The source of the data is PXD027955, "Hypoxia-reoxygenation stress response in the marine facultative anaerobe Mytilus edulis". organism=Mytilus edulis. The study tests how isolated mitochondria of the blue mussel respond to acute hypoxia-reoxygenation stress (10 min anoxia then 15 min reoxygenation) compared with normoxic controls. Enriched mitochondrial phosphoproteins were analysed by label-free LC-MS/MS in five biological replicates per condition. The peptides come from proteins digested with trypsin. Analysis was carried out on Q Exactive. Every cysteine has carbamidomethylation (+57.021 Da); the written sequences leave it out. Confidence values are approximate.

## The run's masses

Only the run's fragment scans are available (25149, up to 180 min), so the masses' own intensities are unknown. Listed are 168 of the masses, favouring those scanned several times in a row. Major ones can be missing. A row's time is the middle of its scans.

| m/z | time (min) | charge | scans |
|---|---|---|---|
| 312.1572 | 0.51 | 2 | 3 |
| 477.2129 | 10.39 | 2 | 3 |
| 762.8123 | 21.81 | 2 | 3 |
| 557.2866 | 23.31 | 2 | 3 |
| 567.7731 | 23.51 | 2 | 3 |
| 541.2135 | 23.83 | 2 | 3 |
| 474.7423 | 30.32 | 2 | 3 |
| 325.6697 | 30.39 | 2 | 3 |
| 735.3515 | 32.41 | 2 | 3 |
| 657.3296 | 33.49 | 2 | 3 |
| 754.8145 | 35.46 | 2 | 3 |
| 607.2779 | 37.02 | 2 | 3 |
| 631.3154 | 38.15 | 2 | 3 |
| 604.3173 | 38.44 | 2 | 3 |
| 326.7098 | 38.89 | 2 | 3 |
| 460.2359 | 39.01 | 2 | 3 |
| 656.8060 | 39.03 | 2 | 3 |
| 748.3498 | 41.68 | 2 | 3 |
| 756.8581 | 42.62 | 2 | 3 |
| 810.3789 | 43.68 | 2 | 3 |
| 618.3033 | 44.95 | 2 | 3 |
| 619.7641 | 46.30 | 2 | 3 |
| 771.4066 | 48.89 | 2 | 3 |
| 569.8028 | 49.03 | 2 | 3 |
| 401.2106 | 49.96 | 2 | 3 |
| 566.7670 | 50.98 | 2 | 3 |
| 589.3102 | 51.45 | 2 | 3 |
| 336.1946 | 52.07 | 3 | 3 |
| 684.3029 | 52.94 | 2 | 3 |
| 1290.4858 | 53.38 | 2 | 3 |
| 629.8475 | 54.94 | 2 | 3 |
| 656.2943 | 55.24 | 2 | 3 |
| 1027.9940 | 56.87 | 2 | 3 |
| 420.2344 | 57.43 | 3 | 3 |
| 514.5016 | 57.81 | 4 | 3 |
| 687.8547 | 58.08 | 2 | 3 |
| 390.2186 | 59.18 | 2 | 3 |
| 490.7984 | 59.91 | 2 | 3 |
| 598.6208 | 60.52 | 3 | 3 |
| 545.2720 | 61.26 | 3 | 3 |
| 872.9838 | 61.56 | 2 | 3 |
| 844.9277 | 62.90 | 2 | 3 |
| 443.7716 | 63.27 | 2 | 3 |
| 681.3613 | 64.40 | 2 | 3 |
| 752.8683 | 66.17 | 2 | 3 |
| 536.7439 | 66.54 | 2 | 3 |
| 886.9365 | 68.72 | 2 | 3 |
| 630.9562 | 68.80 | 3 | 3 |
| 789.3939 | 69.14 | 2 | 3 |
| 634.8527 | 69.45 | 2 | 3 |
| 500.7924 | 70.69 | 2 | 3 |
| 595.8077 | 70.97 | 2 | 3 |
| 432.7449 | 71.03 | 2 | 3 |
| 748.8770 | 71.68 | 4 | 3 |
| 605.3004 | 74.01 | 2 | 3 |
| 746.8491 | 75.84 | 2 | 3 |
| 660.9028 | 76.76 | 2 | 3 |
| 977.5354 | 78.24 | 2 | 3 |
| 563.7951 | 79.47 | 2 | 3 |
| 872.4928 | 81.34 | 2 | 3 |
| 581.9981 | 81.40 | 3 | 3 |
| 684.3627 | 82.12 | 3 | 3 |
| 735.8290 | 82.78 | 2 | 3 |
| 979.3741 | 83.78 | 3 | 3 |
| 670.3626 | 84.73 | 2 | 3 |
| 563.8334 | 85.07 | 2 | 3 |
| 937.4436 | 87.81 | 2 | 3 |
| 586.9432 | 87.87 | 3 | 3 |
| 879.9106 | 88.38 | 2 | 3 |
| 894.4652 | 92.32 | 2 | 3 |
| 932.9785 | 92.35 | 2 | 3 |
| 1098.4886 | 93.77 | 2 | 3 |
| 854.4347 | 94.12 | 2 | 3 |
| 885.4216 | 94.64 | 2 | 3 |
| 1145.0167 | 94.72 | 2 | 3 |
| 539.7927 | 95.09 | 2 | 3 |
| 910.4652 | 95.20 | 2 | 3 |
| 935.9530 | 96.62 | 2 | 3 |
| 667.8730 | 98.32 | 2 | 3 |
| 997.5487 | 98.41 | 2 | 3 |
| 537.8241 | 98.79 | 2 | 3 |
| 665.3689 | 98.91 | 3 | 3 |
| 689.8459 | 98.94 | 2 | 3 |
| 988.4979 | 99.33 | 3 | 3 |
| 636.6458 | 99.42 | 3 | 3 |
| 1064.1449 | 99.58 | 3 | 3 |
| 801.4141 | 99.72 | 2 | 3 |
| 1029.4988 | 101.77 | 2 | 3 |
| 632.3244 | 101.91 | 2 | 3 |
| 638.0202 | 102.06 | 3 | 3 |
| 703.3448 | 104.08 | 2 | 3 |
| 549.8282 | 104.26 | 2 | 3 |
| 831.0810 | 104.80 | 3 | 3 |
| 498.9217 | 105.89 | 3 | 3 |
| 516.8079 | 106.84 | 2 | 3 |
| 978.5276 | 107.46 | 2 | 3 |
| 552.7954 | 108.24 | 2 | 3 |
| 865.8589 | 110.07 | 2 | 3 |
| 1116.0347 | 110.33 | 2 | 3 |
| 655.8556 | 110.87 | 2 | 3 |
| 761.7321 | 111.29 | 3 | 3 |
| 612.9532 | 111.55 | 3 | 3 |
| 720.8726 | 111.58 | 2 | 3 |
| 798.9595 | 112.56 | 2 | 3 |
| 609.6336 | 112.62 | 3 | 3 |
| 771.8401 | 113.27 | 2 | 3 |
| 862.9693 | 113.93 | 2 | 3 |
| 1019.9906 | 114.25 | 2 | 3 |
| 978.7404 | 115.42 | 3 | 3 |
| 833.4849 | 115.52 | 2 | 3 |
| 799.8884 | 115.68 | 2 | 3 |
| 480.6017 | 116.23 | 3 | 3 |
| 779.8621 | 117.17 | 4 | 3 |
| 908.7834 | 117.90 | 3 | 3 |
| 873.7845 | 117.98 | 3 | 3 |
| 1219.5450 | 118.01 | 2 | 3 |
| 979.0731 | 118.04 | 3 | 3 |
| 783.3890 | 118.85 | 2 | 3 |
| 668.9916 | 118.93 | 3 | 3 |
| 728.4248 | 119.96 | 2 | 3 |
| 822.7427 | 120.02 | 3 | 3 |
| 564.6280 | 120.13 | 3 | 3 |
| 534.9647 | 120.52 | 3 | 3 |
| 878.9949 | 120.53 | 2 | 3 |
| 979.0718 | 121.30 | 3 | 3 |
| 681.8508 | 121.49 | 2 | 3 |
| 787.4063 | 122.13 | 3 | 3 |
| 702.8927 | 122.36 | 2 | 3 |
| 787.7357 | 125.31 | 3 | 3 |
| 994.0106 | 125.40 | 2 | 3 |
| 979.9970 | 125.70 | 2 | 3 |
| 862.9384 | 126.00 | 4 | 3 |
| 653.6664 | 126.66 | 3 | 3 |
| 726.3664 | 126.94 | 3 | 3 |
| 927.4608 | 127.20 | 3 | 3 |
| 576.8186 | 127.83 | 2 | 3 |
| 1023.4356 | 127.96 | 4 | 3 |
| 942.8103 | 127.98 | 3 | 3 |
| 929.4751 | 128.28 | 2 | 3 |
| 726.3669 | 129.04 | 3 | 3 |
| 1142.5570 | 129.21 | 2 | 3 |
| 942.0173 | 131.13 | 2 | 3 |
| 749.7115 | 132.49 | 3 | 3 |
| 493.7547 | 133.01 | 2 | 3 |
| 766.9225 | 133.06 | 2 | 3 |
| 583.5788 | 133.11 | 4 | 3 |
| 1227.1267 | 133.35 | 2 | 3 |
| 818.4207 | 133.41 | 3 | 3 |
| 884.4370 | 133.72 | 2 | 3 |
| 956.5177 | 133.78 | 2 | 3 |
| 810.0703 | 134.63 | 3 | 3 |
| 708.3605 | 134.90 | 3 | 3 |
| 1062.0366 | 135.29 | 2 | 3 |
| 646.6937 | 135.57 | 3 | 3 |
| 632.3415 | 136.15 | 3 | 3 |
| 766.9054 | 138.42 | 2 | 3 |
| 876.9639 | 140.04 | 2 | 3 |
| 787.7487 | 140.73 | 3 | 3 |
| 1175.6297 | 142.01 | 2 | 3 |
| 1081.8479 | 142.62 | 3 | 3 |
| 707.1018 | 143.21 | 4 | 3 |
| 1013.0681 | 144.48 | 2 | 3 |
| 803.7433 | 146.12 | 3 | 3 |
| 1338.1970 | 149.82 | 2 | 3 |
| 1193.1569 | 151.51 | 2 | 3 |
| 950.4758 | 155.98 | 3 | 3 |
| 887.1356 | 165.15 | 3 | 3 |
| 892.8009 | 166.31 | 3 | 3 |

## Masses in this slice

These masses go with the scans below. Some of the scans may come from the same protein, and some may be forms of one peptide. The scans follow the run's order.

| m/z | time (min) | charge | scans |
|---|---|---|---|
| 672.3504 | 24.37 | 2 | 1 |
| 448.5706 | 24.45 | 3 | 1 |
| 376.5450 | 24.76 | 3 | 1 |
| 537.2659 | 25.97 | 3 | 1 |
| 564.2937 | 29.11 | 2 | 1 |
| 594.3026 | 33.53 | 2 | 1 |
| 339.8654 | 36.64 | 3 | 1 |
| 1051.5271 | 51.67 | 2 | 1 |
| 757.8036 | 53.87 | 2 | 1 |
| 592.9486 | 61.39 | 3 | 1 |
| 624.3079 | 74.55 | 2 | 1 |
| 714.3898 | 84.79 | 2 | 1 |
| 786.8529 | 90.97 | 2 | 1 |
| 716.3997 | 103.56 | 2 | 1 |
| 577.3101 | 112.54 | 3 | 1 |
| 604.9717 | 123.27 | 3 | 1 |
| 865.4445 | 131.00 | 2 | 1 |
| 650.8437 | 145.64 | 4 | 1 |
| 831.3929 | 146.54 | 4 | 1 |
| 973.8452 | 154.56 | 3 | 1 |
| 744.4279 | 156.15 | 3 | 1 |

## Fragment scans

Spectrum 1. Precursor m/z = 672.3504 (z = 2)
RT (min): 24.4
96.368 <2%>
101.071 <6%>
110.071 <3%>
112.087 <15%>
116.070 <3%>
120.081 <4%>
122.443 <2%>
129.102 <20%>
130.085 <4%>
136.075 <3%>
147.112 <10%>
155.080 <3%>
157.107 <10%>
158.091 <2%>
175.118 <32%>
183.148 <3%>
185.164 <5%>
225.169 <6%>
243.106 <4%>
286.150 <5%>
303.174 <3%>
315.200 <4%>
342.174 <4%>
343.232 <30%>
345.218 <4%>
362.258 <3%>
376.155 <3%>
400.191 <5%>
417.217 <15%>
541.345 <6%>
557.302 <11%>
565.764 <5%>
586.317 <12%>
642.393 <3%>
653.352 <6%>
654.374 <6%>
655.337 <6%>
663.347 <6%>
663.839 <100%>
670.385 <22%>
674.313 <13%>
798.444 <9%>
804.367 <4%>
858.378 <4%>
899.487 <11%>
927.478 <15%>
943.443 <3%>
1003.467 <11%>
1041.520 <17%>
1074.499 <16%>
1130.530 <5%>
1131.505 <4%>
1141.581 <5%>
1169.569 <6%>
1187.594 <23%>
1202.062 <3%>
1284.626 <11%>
Best hit: RLASLEQENQR
Estimated confidence: 90%
What each peak is:
  101.07 Q immonium
  112.09 R-NH3 immonium
  157.11 y1-H2O
  158.09 y1-NH3
  175.12 y1
  243.11 NQ internal
  286.15 y2-NH3
  303.17 y2
  400.19 y3-NH3
  417.22 y3
  541.35 b5
  653.35 b6-NH3
  663.35 precursor-H2O(2+)
  663.84 precursor-NH3(2+)
  670.39 b6
  674.31 y5
  798.44 b7
  899.49 a8
  927.48 b8
  1003.47 y8
  1041.52 b9
  1074.50 y9
  1141.58 a10
  1169.57 b10
  1187.59 y10

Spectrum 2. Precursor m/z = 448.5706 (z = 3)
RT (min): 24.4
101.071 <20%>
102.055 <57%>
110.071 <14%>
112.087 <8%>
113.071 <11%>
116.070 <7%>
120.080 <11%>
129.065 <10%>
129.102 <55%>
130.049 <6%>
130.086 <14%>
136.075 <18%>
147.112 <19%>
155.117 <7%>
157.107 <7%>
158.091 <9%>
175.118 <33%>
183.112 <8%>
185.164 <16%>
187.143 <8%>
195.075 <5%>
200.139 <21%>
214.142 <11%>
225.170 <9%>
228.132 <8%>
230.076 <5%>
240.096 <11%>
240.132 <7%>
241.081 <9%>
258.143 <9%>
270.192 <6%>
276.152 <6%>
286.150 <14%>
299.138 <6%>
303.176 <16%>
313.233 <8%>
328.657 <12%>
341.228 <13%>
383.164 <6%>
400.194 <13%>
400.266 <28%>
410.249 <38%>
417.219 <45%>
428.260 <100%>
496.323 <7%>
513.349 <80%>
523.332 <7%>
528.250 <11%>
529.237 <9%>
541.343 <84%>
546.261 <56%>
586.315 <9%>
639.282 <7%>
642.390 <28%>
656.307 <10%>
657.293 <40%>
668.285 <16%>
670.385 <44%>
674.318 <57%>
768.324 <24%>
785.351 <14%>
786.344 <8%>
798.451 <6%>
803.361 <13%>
Same neutral mass as scan 1, in a different charge state and at about the same time. Shared peaks include that scan's b5, b6, b7, y1, y2, y3 and y5.
Best hit: RLASLEQENQR
Estimated confidence: 99%
What each peak is:
  101.07 Q immonium
  102.06 E immonium
  112.09 R-NH3 immonium
  157.11 y1-H2O
  158.09 y1-NH3
  175.12 y1
  270.19 b2
  286.15 y2-NH3
  303.18 y2
  313.23 a3
  328.66 y5-H2O(2+)
  341.23 b3
  400.19 y3-NH3
  400.27 a4
  410.25 b4-H2O
  417.22 y3
  428.26 b4
  513.35 a5
  523.33 b5-H2O
  528.25 y4-H2O
  529.24 y4-NH3
  541.34 b5
  546.26 y4
  642.39 a6
  656.31 y5-H2O
  657.29 y5-NH3
  670.39 b6
  674.32 y5
  785.35 y6-H2O
  798.45 b7
  803.36 y6

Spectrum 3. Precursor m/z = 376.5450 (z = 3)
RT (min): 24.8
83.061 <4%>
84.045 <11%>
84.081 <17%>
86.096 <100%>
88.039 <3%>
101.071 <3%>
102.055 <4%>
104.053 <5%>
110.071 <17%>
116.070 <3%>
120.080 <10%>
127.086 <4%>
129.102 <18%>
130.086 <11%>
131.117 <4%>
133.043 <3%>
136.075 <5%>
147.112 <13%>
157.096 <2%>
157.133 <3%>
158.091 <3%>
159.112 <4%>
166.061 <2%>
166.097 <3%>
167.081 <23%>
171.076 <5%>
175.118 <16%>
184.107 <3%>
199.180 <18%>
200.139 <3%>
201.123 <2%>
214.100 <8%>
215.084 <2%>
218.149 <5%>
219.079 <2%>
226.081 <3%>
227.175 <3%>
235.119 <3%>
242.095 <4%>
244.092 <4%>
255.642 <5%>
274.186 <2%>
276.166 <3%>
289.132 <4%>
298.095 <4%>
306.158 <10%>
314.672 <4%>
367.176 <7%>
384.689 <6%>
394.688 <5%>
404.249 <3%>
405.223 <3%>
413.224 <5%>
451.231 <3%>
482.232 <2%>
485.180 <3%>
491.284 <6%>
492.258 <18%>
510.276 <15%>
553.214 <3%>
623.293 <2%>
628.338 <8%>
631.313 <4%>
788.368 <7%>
Best hit: IIICHSSVAK
Estimated confidence: 99%
What each peak is:
  84.08 K-NH3 immonium
  86.10 L/I immonium
  110.07 H immonium
  129.10 y1-H2O
  130.09 y1-NH3
  133.04 C(cam) immonium
  147.11 y1
  159.11 y3(2+)
  199.18 a2
  200.14 y2-H2O
  201.12 y2-NH3
  218.15 y2
  227.18 b2
  298.10 CH internal
  306.16 y6-NH3(2+)
  314.67 y6(2+)
  394.69 y7(2+)
  404.25 y4
  451.23 y8(2+)
  491.28 y5
  628.34 y6
  788.37 y7

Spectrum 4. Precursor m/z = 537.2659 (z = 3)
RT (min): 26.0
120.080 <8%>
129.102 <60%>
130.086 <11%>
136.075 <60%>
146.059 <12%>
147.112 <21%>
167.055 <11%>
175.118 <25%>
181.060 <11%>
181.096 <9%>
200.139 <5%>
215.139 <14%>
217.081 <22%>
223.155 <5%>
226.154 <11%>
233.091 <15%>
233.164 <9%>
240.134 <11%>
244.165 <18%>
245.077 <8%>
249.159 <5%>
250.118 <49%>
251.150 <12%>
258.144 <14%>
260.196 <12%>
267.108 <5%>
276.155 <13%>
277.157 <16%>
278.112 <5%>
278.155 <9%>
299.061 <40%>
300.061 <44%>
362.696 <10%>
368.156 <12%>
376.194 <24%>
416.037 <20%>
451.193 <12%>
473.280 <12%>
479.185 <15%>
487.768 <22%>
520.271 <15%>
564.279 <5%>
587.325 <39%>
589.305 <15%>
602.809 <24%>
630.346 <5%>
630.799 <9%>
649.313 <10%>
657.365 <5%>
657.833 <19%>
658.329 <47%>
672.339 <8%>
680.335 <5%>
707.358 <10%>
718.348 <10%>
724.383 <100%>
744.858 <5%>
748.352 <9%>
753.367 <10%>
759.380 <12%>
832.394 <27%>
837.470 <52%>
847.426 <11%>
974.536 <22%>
Best hit: NYQTEHLHNNALR
Estimated confidence: 99%
What each peak is:
  136.08 Y immonium
  175.12 y1
  223.16 HL-CO internal
  250.12 a2
  251.15 HL internal
  267.11 EH internal
  278.11 b2
  362.70 y6(2+)
  368.16 TEH internal
  473.28 y4
  487.77 y8(2+)
  587.33 y5
  602.81 y10(2+)
  657.83 y11-H2O(2+)
  658.33 y11-NH3(2+)
  707.36 y6-NH3
  718.35 b12(2+)
  724.38 y6
  837.47 y7
  974.54 y8

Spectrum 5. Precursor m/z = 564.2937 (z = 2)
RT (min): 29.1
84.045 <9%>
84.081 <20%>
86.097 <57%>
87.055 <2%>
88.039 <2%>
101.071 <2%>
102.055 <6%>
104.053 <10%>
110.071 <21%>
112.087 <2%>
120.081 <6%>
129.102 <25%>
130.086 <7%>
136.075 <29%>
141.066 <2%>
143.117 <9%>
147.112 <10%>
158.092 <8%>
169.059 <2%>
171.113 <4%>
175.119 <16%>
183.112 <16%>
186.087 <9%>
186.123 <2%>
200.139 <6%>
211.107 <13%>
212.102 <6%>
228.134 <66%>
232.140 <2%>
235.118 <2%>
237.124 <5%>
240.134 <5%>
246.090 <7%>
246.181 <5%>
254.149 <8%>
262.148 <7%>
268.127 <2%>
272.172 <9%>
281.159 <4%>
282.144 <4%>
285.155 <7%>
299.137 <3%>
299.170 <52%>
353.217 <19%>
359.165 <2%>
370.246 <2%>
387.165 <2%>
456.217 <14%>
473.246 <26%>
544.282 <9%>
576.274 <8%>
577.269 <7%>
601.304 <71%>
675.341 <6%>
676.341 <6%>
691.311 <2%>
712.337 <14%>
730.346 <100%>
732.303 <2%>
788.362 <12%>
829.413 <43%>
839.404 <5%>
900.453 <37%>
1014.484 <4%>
Best hit: LNAVEGAPNSR
Estimated confidence: 99%
What each peak is:
  84.05 E-H2O immonium
  86.10 L/I immonium
  87.06 N immonium
  102.06 E immonium
  112.09 R-NH3 immonium
  143.12 AV-CO internal
  158.09 y1-NH3
  171.11 AV internal
  175.12 y1
  186.09 NA internal
  200.14 a2
  211.11 b2-NH3
  212.10 PN internal
  228.13 b2
  262.15 y2
  281.16 b3-H2O
  282.14 b3-NH3
  285.16 NAV internal
  299.17 b3
  359.17 y3-NH3
  456.22 y4-NH3
  473.25 y4
  544.28 y5
  601.30 y6
  712.34 y7-H2O
  730.35 y7
  829.41 y8
  900.45 y9
  1014.48 y10

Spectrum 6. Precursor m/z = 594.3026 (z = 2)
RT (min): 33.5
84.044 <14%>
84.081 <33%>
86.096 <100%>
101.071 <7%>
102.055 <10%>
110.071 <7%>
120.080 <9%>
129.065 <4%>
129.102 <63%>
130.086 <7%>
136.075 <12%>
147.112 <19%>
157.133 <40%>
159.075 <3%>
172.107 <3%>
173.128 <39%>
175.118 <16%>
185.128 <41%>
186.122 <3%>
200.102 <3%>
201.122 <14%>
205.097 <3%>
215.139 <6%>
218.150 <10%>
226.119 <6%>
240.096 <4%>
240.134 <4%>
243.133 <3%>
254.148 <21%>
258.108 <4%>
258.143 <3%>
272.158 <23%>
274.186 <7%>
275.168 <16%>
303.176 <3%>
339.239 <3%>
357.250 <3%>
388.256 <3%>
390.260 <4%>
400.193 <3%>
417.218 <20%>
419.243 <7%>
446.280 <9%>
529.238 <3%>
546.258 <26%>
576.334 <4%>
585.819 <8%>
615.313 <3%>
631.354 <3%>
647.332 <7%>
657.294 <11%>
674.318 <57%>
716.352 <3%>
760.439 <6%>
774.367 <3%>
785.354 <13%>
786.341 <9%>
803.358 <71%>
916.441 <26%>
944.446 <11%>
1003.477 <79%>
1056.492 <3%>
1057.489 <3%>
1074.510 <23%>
Relative to scan 1, the neutral mass is about 156.10 Da lighter. Shared peaks include scan 1's y1, y2, y3, y5, y8 and y9.
Best hit: LASLEQENQR
Estimated confidence: 99%
What each peak is:
  84.04 E-H2O immonium
  86.10 L/I immonium
  101.07 Q immonium
  102.06 E immonium
  157.13 a2
  159.08 AS internal
  173.13 SL-CO internal
  175.12 y1
  185.13 b2
  201.12 SL internal
  215.14 LE-CO internal
  240.10 EQ-H2O internal
  243.13 LE internal
  254.15 b3-H2O
  258.11 EQ internal
  272.16 b3
  303.18 y2
  400.19 y3-NH3
  417.22 y3
  529.24 y4-NH3
  546.26 y4
  657.29 y5-NH3
  674.32 y5
  785.35 y6-H2O
  786.34 y6-NH3
  803.36 y6
  916.44 y7
  1003.48 y8
  1056.49 y9-H2O
  1057.49 y9-NH3
  1074.51 y9

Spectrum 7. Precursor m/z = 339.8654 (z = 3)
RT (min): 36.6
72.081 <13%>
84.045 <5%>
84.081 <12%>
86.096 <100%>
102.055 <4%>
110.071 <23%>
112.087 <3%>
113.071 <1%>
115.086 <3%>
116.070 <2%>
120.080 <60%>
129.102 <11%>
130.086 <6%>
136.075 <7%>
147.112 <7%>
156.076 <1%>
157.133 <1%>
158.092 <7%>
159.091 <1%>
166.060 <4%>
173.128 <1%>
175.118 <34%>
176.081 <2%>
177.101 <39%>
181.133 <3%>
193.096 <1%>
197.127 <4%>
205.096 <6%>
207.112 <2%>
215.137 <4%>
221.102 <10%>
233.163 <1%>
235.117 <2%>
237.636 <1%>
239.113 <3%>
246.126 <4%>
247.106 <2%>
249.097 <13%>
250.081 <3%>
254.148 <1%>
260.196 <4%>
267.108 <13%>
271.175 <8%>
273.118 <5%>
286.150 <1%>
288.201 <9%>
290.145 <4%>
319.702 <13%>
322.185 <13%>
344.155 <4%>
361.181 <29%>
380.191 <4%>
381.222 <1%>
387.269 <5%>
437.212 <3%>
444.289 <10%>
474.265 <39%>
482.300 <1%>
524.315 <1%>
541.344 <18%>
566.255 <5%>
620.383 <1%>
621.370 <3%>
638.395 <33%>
Best hit: LEHPPGVLR
Estimated confidence: 99%
What each peak is:
  72.08 V immonium
  84.05 E-H2O immonium
  86.10 L/I immonium
  102.06 E immonium
  110.07 H immonium
  112.09 R-NH3 immonium
  158.09 y1-NH3
  175.12 y1
  215.14 a2
  235.12 HP internal
  239.11 EH-CO internal
  249.10 EH-H2O internal
  254.15 PGV internal
  267.11 EH internal
  271.18 y5(2+)
  288.20 y2
  319.70 y6(2+)
  380.19 b3
  387.27 y3
  444.29 y4
  524.32 y5-NH3
  541.34 y5
  621.37 y6-NH3
  638.40 y6

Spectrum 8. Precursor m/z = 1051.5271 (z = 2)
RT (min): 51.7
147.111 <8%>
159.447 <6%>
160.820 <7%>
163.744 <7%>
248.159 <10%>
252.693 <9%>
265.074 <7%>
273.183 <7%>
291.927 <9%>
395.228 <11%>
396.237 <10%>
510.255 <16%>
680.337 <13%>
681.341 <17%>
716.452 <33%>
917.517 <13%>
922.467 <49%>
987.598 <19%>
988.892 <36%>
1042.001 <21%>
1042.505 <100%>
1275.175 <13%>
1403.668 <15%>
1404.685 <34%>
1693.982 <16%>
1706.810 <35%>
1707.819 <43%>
Best hit: IQ(deam)VENLEESHKTCVSSLK
Estimated confidence: 20%
Other candidates: IQVEN(deam)LEESHKTCVSSLK - 10%
What each peak is, taking the likeliest candidate:
  147.11 y1
  681.34 b6-NH3
  1042.51 precursor-H2O(2+)
  1404.69 y12

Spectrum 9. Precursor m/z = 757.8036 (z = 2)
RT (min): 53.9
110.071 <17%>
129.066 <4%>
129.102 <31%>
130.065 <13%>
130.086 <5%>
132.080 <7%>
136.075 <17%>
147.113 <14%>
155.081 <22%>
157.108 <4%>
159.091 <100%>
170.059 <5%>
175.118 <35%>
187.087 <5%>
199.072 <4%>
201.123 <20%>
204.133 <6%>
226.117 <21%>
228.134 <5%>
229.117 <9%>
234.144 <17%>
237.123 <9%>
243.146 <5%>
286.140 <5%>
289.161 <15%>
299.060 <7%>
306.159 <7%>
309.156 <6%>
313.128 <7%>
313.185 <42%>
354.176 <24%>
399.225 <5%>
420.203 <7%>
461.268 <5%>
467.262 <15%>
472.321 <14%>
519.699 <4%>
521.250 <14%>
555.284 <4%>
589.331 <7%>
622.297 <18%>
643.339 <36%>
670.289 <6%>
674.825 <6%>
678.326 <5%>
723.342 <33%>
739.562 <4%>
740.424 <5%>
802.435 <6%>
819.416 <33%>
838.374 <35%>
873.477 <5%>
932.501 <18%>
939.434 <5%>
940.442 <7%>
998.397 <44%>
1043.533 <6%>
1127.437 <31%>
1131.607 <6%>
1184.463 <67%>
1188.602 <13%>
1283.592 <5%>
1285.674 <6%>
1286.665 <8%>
Best hit: GSWGECDTTTNMR
Estimated confidence: 99%
What each peak is:
  157.11 y1-H2O
  159.09 W immonium
  175.12 y1
  306.16 y2
  313.13 b3-H2O
  420.20 y3
  521.25 y4
  622.30 y5
  723.34 y6
  838.37 y7
  998.40 y8
  1127.44 y9
  1184.46 y10

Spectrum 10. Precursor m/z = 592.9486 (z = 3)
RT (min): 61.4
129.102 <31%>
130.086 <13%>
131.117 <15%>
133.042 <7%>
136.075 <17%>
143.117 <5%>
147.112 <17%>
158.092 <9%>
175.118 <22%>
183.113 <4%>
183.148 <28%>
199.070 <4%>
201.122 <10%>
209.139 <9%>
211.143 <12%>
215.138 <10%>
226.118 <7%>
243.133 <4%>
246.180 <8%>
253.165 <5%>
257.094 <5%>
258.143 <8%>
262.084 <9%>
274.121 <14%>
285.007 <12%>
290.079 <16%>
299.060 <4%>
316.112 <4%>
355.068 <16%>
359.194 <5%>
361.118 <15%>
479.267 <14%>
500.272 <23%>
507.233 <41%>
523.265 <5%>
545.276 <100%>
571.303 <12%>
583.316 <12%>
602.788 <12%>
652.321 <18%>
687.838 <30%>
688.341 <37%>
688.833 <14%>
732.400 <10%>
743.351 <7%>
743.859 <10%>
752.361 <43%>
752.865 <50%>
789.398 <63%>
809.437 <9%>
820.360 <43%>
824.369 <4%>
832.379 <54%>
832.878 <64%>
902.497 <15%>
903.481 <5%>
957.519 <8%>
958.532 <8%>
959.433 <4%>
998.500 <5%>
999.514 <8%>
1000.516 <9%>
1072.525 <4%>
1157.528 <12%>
Best hit: ICEAVDLRPTDCATR
Estimated confidence: 99%
What each peak is:
  133.04 C(cam) immonium
  158.09 y1-NH3
  175.12 y1
  274.12 b2
  361.12 CEA internal
  507.23 y4
  545.28 y9(2+)
  602.79 y10(2+)
  652.32 y11(2+)
  687.84 y12(2+)
  688.34 y12(2+)+i
  743.35 y13-H2O(2+)
  743.86 y13-H2O(2+)+i
  752.36 y13(2+)
  752.87 y13(2+)+i
  820.36 y7
  832.38 y14(2+)
  832.88 y14(2+)+i
  959.43 y8-NH3
  1072.53 y9-NH3

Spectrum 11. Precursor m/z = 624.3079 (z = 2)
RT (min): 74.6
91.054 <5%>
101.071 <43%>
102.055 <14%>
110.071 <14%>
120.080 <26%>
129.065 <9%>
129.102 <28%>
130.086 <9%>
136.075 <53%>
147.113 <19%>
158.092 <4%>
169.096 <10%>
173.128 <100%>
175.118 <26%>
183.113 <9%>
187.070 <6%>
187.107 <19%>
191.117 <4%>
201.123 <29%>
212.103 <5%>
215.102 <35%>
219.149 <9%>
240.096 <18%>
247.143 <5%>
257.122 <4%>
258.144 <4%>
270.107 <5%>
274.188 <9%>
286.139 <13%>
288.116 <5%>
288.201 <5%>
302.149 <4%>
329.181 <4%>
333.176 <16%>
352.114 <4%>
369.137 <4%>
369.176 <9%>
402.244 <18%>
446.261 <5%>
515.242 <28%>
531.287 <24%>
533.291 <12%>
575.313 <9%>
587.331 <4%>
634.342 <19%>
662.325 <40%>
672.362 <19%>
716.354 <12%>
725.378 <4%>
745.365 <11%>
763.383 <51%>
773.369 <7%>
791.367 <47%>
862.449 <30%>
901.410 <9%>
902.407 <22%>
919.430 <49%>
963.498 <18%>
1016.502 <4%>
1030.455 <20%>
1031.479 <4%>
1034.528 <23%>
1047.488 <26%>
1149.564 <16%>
Best hit: SLQQEMENLR
Estimated confidence: 99%
What each peak is:
  101.07 Q immonium
  102.06 E immonium
  158.09 y1-NH3
  173.13 a2
  175.12 y1
  183.11 b2-H2O
  201.12 b2
  257.12 QQ internal
  288.20 y2
  329.18 b3
  402.24 y3
  515.24 y8-H2O(2+)
  531.29 y4
  662.33 y5
  791.37 y6
  901.41 y7-H2O
  902.41 y7-NH3
  919.43 y7
  1030.46 y8-NH3
  1047.49 y8
Another precursor seems to contribute: VDATVETSLGEK (2+), giving y1 147.11, b2 215.10, b3 286.14, y3 333.18, y4 446.26, y5 533.29, y6 634.34, y7 763.38, y8 862.45, y9 963.50, y10 1034.53, y11 1149.56

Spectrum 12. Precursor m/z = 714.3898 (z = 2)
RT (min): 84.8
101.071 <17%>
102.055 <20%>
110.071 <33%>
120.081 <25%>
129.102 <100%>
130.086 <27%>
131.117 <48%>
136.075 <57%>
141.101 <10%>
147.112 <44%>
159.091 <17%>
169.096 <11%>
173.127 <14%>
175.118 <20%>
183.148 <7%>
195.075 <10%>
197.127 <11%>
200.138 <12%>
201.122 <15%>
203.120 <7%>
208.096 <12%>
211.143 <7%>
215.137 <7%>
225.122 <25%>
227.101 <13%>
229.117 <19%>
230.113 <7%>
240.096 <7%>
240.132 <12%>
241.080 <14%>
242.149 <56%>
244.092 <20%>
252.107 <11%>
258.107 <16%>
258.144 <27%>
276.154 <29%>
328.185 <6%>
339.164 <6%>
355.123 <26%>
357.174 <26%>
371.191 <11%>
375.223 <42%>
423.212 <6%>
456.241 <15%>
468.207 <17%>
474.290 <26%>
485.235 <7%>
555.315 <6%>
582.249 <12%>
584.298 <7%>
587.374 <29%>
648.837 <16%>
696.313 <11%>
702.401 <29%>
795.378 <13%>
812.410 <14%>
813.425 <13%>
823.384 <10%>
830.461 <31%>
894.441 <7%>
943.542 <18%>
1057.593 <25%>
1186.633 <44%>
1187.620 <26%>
Best hit: IQENLQDLVVEK
Estimated confidence: 99%
What each peak is:
  101.07 Q immonium
  102.06 E immonium
  129.10 y1-H2O
  130.09 y1-NH3
  147.11 y1
  201.12 DL-CO internal
  225.12 b2-NH3
  229.12 DL internal
  230.11 QE-CO internal
  240.10 QE-H2O internal
  242.15 b2
  244.09 EN internal
  258.11 QE internal
  258.14 y2-H2O
  276.15 y2
  328.19 DLV internal
  339.16 ENL-H2O internal
  357.17 ENL internal
  371.19 b3
  375.22 y3
  456.24 QDLV internal
  468.21 b4-NH3
  474.29 y4
  485.24 b4
  587.37 y5
  648.84 y11-H2O(2+)
  702.40 y6
  813.43 y7-NH3
  823.38 b7-H2O
  830.46 y7
  943.54 y8
  1057.59 y9
  1186.63 y10

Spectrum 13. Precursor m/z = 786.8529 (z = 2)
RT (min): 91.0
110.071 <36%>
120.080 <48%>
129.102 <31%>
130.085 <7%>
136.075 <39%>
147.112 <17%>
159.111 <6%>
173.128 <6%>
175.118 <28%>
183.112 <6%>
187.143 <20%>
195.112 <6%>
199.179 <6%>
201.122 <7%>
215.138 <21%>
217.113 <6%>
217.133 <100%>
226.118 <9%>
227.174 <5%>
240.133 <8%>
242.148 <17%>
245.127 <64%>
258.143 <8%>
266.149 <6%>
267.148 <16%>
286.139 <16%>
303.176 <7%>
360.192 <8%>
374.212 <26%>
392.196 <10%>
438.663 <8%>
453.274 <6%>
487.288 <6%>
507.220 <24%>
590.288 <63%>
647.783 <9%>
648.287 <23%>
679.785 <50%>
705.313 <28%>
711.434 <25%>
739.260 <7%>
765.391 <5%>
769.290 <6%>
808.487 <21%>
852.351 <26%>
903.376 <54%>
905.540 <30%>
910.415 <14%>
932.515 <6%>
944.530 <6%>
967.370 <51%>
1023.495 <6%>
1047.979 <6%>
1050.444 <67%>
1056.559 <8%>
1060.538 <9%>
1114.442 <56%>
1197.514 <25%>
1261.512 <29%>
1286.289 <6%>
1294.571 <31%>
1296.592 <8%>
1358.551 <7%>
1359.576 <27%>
Best hit: LTPFFDM(ox)DSEAQR
Estimated confidence: 99%
What each peak is:
  120.08 F immonium
  175.12 y1
  187.14 a2
  215.14 b2
  303.18 y2
  374.21 y3
  392.20 PFF internal
  507.22 PFFD internal
  590.29 y5
  647.78 y11-CH4SO(2+)
  679.79 y11(2+)
  705.31 y6
  852.35 y7
  903.38 y8-CH4SO
  967.37 y8
  1050.44 y9-CH4SO
  1114.44 y9
  1197.51 y10-CH4SO
  1261.51 y10
  1294.57 y11-CH4SO
  1358.55 y11

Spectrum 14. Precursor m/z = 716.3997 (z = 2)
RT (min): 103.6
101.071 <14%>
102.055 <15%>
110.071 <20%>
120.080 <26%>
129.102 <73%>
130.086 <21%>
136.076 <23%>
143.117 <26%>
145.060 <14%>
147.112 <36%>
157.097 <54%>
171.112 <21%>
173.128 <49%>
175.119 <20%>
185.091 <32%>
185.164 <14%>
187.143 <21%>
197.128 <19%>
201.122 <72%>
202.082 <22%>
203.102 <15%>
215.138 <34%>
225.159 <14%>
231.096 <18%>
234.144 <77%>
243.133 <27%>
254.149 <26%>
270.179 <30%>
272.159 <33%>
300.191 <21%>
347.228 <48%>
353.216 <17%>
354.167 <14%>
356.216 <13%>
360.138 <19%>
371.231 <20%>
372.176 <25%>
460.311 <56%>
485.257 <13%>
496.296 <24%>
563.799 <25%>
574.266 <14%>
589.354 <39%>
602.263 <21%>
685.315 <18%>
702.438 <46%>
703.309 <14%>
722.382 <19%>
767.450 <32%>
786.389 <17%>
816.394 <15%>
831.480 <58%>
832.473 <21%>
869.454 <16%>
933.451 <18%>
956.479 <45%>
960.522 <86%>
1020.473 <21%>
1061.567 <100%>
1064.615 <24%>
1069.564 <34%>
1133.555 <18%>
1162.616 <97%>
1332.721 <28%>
Best hit: VGLTTEELELLSK
Estimated confidence: 99%
What each peak is:
  102.06 E immonium
  129.10 a2
  130.09 y1-NH3
  143.12 GL-CO internal
  147.11 y1
  157.10 b2
  171.11 GL internal
  173.13 LS-CO internal
  185.09 TT-H2O internal
  187.14 LT-CO internal
  197.13 LT-H2O internal
  201.12 LS internal
  203.10 TT internal
  215.14 LT internal
  231.10 TE internal
  234.14 y2
  243.13 EL internal
  254.15 GLT-H2O internal
  270.18 b3
  272.16 GLT internal
  347.23 y3
  353.22 b4-H2O
  354.17 EEL-H2O internal
  356.22 LEL internal
  360.14 TEE internal
  371.23 b4
  372.18 EEL internal
  460.31 y4
  485.26 ELEL internal
  589.35 y5
  702.44 y6
  831.48 y7
  960.52 y8
  1061.57 y9
  1162.62 y10
  1332.72 y12

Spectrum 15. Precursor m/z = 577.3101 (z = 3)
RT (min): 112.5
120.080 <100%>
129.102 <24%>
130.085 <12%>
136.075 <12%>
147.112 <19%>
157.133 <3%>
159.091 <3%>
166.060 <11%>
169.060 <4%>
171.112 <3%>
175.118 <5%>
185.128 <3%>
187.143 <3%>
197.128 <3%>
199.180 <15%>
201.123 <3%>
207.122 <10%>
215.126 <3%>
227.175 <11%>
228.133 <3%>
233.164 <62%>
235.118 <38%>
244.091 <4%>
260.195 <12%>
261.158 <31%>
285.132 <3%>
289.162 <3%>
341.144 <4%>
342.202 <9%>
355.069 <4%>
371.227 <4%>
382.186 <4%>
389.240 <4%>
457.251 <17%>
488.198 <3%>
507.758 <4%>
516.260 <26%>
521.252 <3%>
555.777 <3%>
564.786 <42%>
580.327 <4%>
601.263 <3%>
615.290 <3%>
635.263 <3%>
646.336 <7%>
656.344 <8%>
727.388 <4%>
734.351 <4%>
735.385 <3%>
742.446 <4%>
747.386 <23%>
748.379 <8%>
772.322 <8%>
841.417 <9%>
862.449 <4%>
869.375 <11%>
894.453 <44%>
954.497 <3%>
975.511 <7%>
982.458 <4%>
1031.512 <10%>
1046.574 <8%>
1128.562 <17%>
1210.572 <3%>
Best hit: FLILDPHFTGAEELK
Estimated confidence: 99%
What each peak is:
  120.08 F immonium
  129.10 y1-H2O
  130.09 y1-NH3
  147.11 y1
  199.18 LI-CO internal
  207.12 PH-CO internal
  227.18 LI internal
  233.16 a2
  235.12 PH internal
  260.20 y2
  261.16 b2
  285.13 HF internal
  342.20 ILD internal
  371.23 y3-H2O
  382.19 PHF internal
  389.24 y3
  516.26 y9(2+)
  555.78 y10-H2O(2+)
  564.79 y10(2+)
  646.34 y6
  735.39 y13(2+)
  747.39 y7
  894.45 y8
  1031.51 y9
  1128.56 y10

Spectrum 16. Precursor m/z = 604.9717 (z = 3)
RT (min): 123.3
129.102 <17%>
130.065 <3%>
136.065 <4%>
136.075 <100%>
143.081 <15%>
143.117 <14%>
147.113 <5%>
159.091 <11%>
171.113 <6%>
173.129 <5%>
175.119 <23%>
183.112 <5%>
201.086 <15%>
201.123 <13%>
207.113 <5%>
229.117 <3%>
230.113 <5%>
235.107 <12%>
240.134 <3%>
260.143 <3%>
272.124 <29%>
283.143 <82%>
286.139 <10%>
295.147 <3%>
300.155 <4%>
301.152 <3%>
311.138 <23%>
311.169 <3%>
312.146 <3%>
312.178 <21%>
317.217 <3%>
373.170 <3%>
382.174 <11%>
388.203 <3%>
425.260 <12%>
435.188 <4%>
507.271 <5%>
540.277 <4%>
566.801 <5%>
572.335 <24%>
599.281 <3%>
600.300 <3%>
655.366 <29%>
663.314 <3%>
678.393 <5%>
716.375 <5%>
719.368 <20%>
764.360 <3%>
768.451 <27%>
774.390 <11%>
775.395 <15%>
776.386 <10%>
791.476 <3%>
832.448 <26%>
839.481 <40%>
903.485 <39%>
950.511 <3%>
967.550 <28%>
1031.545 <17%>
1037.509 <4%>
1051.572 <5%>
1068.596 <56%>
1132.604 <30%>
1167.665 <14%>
Best hit: FYAAEVTQALM(ox)FLHR
Estimated confidence: 99%
What each peak is:
  136.08 Y immonium
  143.08 AA internal
  173.13 VT-CO internal
  175.12 y1
  183.11 VT-H2O internal
  201.09 AE internal
  201.12 VT internal
  207.11 YA-CO internal
  229.12 EV internal
  230.11 TQ internal
  235.11 YA internal
  272.12 AAE internal
  283.14 a2
  295.15 y2-NH3
  300.16 AEV internal
  301.15 TQA internal
  311.14 b2
  312.18 y2
  382.17 b3
  425.26 y3
  435.19 YAAE internal
  566.80 y9(2+)
  572.34 y4
  655.37 y5-CH4SO
  663.31 b6-H2O
  716.38 y12(2+)
  719.37 y5
  764.36 b7-H2O
  768.45 y6-CH4SO
  832.45 y6
  903.49 y7
  967.55 y8-CH4SO
  1031.55 y8
  1068.60 y9-CH4SO
  1132.60 y9
  1167.67 y10-CH4SO

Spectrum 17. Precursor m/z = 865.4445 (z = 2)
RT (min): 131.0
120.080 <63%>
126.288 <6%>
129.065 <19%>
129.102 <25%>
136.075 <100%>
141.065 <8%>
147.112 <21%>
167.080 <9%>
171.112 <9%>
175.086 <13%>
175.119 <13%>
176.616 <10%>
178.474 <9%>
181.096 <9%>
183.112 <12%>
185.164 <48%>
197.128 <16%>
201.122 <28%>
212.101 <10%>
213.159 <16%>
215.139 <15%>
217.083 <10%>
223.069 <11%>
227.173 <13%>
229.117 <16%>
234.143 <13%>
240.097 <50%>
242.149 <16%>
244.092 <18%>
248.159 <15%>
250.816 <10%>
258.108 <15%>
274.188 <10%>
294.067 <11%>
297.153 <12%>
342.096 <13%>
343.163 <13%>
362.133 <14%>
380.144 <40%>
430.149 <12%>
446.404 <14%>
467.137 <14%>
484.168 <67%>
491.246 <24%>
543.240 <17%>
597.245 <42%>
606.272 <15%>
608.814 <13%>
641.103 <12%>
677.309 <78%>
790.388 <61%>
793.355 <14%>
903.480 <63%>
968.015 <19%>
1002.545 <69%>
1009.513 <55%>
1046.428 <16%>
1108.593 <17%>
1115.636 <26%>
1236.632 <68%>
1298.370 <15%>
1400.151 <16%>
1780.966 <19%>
Best hit: EQEDLLVLLADQDTK
Estimated confidence: 99%
What each peak is:
  129.10 y1-H2O
  147.11 y1
  240.10 b2-H2O
  248.16 y2
  258.11 b2
  484.17 b4-H2O
  491.25 y4
  597.25 b5-H2O
  606.27 y5
  677.31 y6
  790.39 y7
  903.48 y8
  1002.55 y9
  1115.64 y10

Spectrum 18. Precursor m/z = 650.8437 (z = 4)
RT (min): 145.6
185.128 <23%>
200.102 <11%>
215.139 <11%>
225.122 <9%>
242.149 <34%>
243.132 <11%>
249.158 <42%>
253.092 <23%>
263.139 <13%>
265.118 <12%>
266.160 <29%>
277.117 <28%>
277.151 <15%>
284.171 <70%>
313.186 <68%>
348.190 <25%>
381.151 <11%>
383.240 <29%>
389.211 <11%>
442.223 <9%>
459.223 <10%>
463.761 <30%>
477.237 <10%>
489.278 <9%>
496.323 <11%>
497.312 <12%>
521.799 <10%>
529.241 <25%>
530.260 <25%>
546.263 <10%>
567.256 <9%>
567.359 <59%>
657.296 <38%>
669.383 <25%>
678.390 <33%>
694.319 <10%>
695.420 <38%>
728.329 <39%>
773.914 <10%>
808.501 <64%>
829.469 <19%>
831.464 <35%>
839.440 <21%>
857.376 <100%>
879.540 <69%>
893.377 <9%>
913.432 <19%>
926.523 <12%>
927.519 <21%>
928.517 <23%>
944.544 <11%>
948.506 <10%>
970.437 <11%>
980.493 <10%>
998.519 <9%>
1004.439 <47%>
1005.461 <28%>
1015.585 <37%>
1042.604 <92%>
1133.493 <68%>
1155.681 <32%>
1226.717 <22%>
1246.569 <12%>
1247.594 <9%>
Best hit: YLDHQAEFELQALYALQALVHK
Estimated confidence: 99%
What each peak is:
  185.13 AL internal
  200.10 QA internal
  215.14 EL-CO internal
  225.12 EL-H2O internal
  242.15 LQ internal
  243.13 EL internal
  249.16 a2
  253.09 DH internal
  266.16 y2-H2O
  277.12 EF internal
  277.15 b2
  284.17 y2
  313.19 LQA internal
  348.19 ALY internal
  381.15 DHQ internal
  383.24 y3
  496.32 y4
  521.80 y9(2+)
  529.24 b4
  567.26 b9(2+)
  567.36 y5
  657.30 b5
  669.38 y12-NH3(2+)
  678.39 y6-NH3
  695.42 y6
  728.33 b6
  808.50 y7
  857.38 b7
  879.54 y8
  1004.44 b8
  1042.60 y9
  1133.49 b9
  1155.68 y10
  1226.72 y11
  1246.57 b10

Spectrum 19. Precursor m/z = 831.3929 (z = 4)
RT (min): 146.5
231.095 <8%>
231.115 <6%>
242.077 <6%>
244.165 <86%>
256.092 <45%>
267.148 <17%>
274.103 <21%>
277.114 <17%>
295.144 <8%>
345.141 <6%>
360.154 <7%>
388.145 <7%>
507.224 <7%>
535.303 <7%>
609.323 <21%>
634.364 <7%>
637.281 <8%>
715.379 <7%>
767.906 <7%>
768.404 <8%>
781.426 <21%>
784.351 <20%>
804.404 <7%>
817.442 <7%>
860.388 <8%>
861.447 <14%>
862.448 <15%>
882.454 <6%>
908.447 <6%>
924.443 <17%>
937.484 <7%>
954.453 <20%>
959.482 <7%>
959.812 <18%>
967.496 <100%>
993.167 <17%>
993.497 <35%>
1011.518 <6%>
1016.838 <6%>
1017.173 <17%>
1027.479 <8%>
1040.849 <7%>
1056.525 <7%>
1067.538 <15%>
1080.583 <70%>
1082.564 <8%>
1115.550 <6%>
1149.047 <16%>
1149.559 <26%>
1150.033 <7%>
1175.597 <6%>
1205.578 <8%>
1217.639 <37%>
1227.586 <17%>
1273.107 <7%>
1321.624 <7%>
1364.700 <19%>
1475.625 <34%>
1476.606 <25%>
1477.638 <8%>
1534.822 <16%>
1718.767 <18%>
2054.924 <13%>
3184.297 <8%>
Best hit: no confident match

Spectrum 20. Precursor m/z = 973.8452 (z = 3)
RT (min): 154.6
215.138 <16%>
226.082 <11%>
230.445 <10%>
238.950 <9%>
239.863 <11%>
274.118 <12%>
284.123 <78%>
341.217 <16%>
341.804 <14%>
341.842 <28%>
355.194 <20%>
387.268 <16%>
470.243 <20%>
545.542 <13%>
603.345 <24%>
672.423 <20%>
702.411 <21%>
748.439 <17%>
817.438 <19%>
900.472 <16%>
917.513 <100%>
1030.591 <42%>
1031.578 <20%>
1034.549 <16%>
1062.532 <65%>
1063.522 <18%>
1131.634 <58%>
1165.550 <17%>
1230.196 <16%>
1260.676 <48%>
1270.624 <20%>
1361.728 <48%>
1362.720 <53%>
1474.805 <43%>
Best hit: LCTILM(ox)ASGVPADVLTETINTVSEVIR picked at isotope +1
Estimated confidence: 90%
What each peak is:
  215.14 TI internal
  274.12 b2
  284.12 PAD internal
  387.27 y3
  470.24 b4-H2O
  603.35 y5
  702.41 y6
  900.47 y8-NH3
  917.51 y8
  1030.59 y9
  1062.53 b10
  1131.63 y10
  1260.68 y11
  1361.73 y12
  1362.72 y12+i
  1474.81 y13

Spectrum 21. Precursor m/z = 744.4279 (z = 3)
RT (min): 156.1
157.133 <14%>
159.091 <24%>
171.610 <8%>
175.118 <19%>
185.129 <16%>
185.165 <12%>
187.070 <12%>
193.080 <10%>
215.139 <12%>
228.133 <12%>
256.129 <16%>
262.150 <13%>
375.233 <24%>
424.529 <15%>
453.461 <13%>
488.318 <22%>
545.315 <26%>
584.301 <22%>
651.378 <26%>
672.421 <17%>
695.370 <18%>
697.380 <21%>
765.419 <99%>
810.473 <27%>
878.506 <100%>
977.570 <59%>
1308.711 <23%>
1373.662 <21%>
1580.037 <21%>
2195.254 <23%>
Best hit: LAGPTSVAILTTEVLNYLISR
Estimated confidence: 99%
What each peak is:
  157.13 a2
  175.12 y1
  185.13 b2
  215.14 LT internal
  228.13 LN internal
  256.13 GPT internal
  262.15 y2
  375.23 y3
  488.32 y4
  651.38 y5
  697.38 b8
  765.42 y6
  810.47 b9
  878.51 y7
  977.57 y8
  1308.71 y11

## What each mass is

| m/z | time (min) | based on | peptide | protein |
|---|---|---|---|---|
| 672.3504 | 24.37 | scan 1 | RLASLEQENQR | Mitochondrial fission factor (A0A8S3U2X7) |
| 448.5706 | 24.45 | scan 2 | RLASLEQENQR | Mitochondrial fission factor (A0A8S3U2X7) |
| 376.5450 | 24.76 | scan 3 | IIICHSSVAK | Ufm1-specific protease 2 (A0A8S3UD21) |
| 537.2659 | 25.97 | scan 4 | NYQTEHLHNNALR | Cyclin-Y,Cyclin-Y-like protein 1,Cyclin-Y-like protein 1-B,Cyclin-Y-like protein 2,Cyclin-Y-like protein 1-A,Putative cyclin-Y-like protein 3 (A0A8S3TRR8) |
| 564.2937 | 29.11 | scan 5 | LNAVEGAPNSR | Mitochondrial fission factor (A0A8S3U2X7) |
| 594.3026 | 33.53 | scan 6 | LASLEQENQR | Mitochondrial fission factor (A0A8S3U2X7) |
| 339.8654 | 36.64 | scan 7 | LEHPPGVLR | EIF4G (A0A8S3T185) |
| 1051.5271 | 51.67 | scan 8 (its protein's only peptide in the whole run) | IQ(deam)VENLEESHKTCVSSLK (only a guess) | C1q domain-containing protein (A0A8S3PXE7), if the peptide is right (rests on one peptide) |
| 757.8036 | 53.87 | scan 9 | GSWGECDTTTNMR | PTN (A0A8S3VQP2) |
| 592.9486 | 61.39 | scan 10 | ICEAVDLRPTDCATR | Protein kinase C (A0A8S3SYU1) |
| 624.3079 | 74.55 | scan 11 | SLQQEMENLR | General vesicular transport factor p115 (A0A8S3U061) |
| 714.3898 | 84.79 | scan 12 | IQENLQDLVVEK | EIF4G (A0A8S3T185) |
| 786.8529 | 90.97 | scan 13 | LTPFFDM(ox)DSEAQR | General vesicular transport factor p115 (A0A8S3U061) |
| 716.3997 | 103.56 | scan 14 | VGLTTEELELLSK | Pseudouridine-5'-phosphate glycosidase 2,Pseudouridine-5'-phosphate glycosidase,Pseudouridine-metabolizing bifunctional protein C1861.05,Pseudouridine-5'-phosphate glycosidase 1 (A0A8S3Q8V1) |
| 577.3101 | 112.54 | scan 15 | FLILDPHFTGAEELK | Ufm1-specific protease 2 (A0A8S3UD21) |
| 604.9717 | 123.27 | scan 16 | FYAAEVTQALM(ox)FLHR | Protein kinase C (A0A8S3SYU1) |
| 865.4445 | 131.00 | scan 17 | EQEDLLVLLADQDTK | General vesicular transport factor p115 (A0A8S3U061) |
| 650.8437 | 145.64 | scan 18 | YLDHQAEFELQALYALQALVHK | EIF4G (A0A8S3T185) |
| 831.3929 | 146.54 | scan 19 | unlabelled | - |
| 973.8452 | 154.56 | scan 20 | LCTILM(ox)ASGVPADVLTETINTVSEVIR picked at isotope +1 | General vesicular transport factor p115 (A0A8S3U061) |
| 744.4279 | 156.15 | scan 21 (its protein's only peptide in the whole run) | LAGPTSVAILTTEVLNYLISR | RSPRY1 (A0A8S3SE68) (rests on one peptide) |

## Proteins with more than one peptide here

- Scans 1, 2, 5 and 6: 3 peptides of Mitochondrial fission factor (MEDL_50433, A0A8S3U2X7). These scans cover residues 55-65 and 188-198 of its 226 residues.
- Scans 3 and 15: 2 peptides of Ufm1-specific protease 2 (MEDL_55837, A0A8S3UD21). These scans cover residues 4-13 and 534-548 of its 581 residues.
- Scans 7, 12 and 18: 3 peptides of EIF4G (MEDL_40144, A0A8S3T185). These scans cover residues 707-718 and 780-810 of its 865 residues.
- Scans 10 and 16: 2 peptides of Protein kinase C (MEDL_35234, A0A8S3SYU1). These scans cover residues 12-26 and 477-491 of its 712 residues.
- Scans 11, 13, 17 and 20: 4 peptides of General vesicular transport factor p115 (MEDL_51634, A0A8S3U061). These scans cover residues 221-233, 282-308, 689-698 and 860-874 of its 884 residues.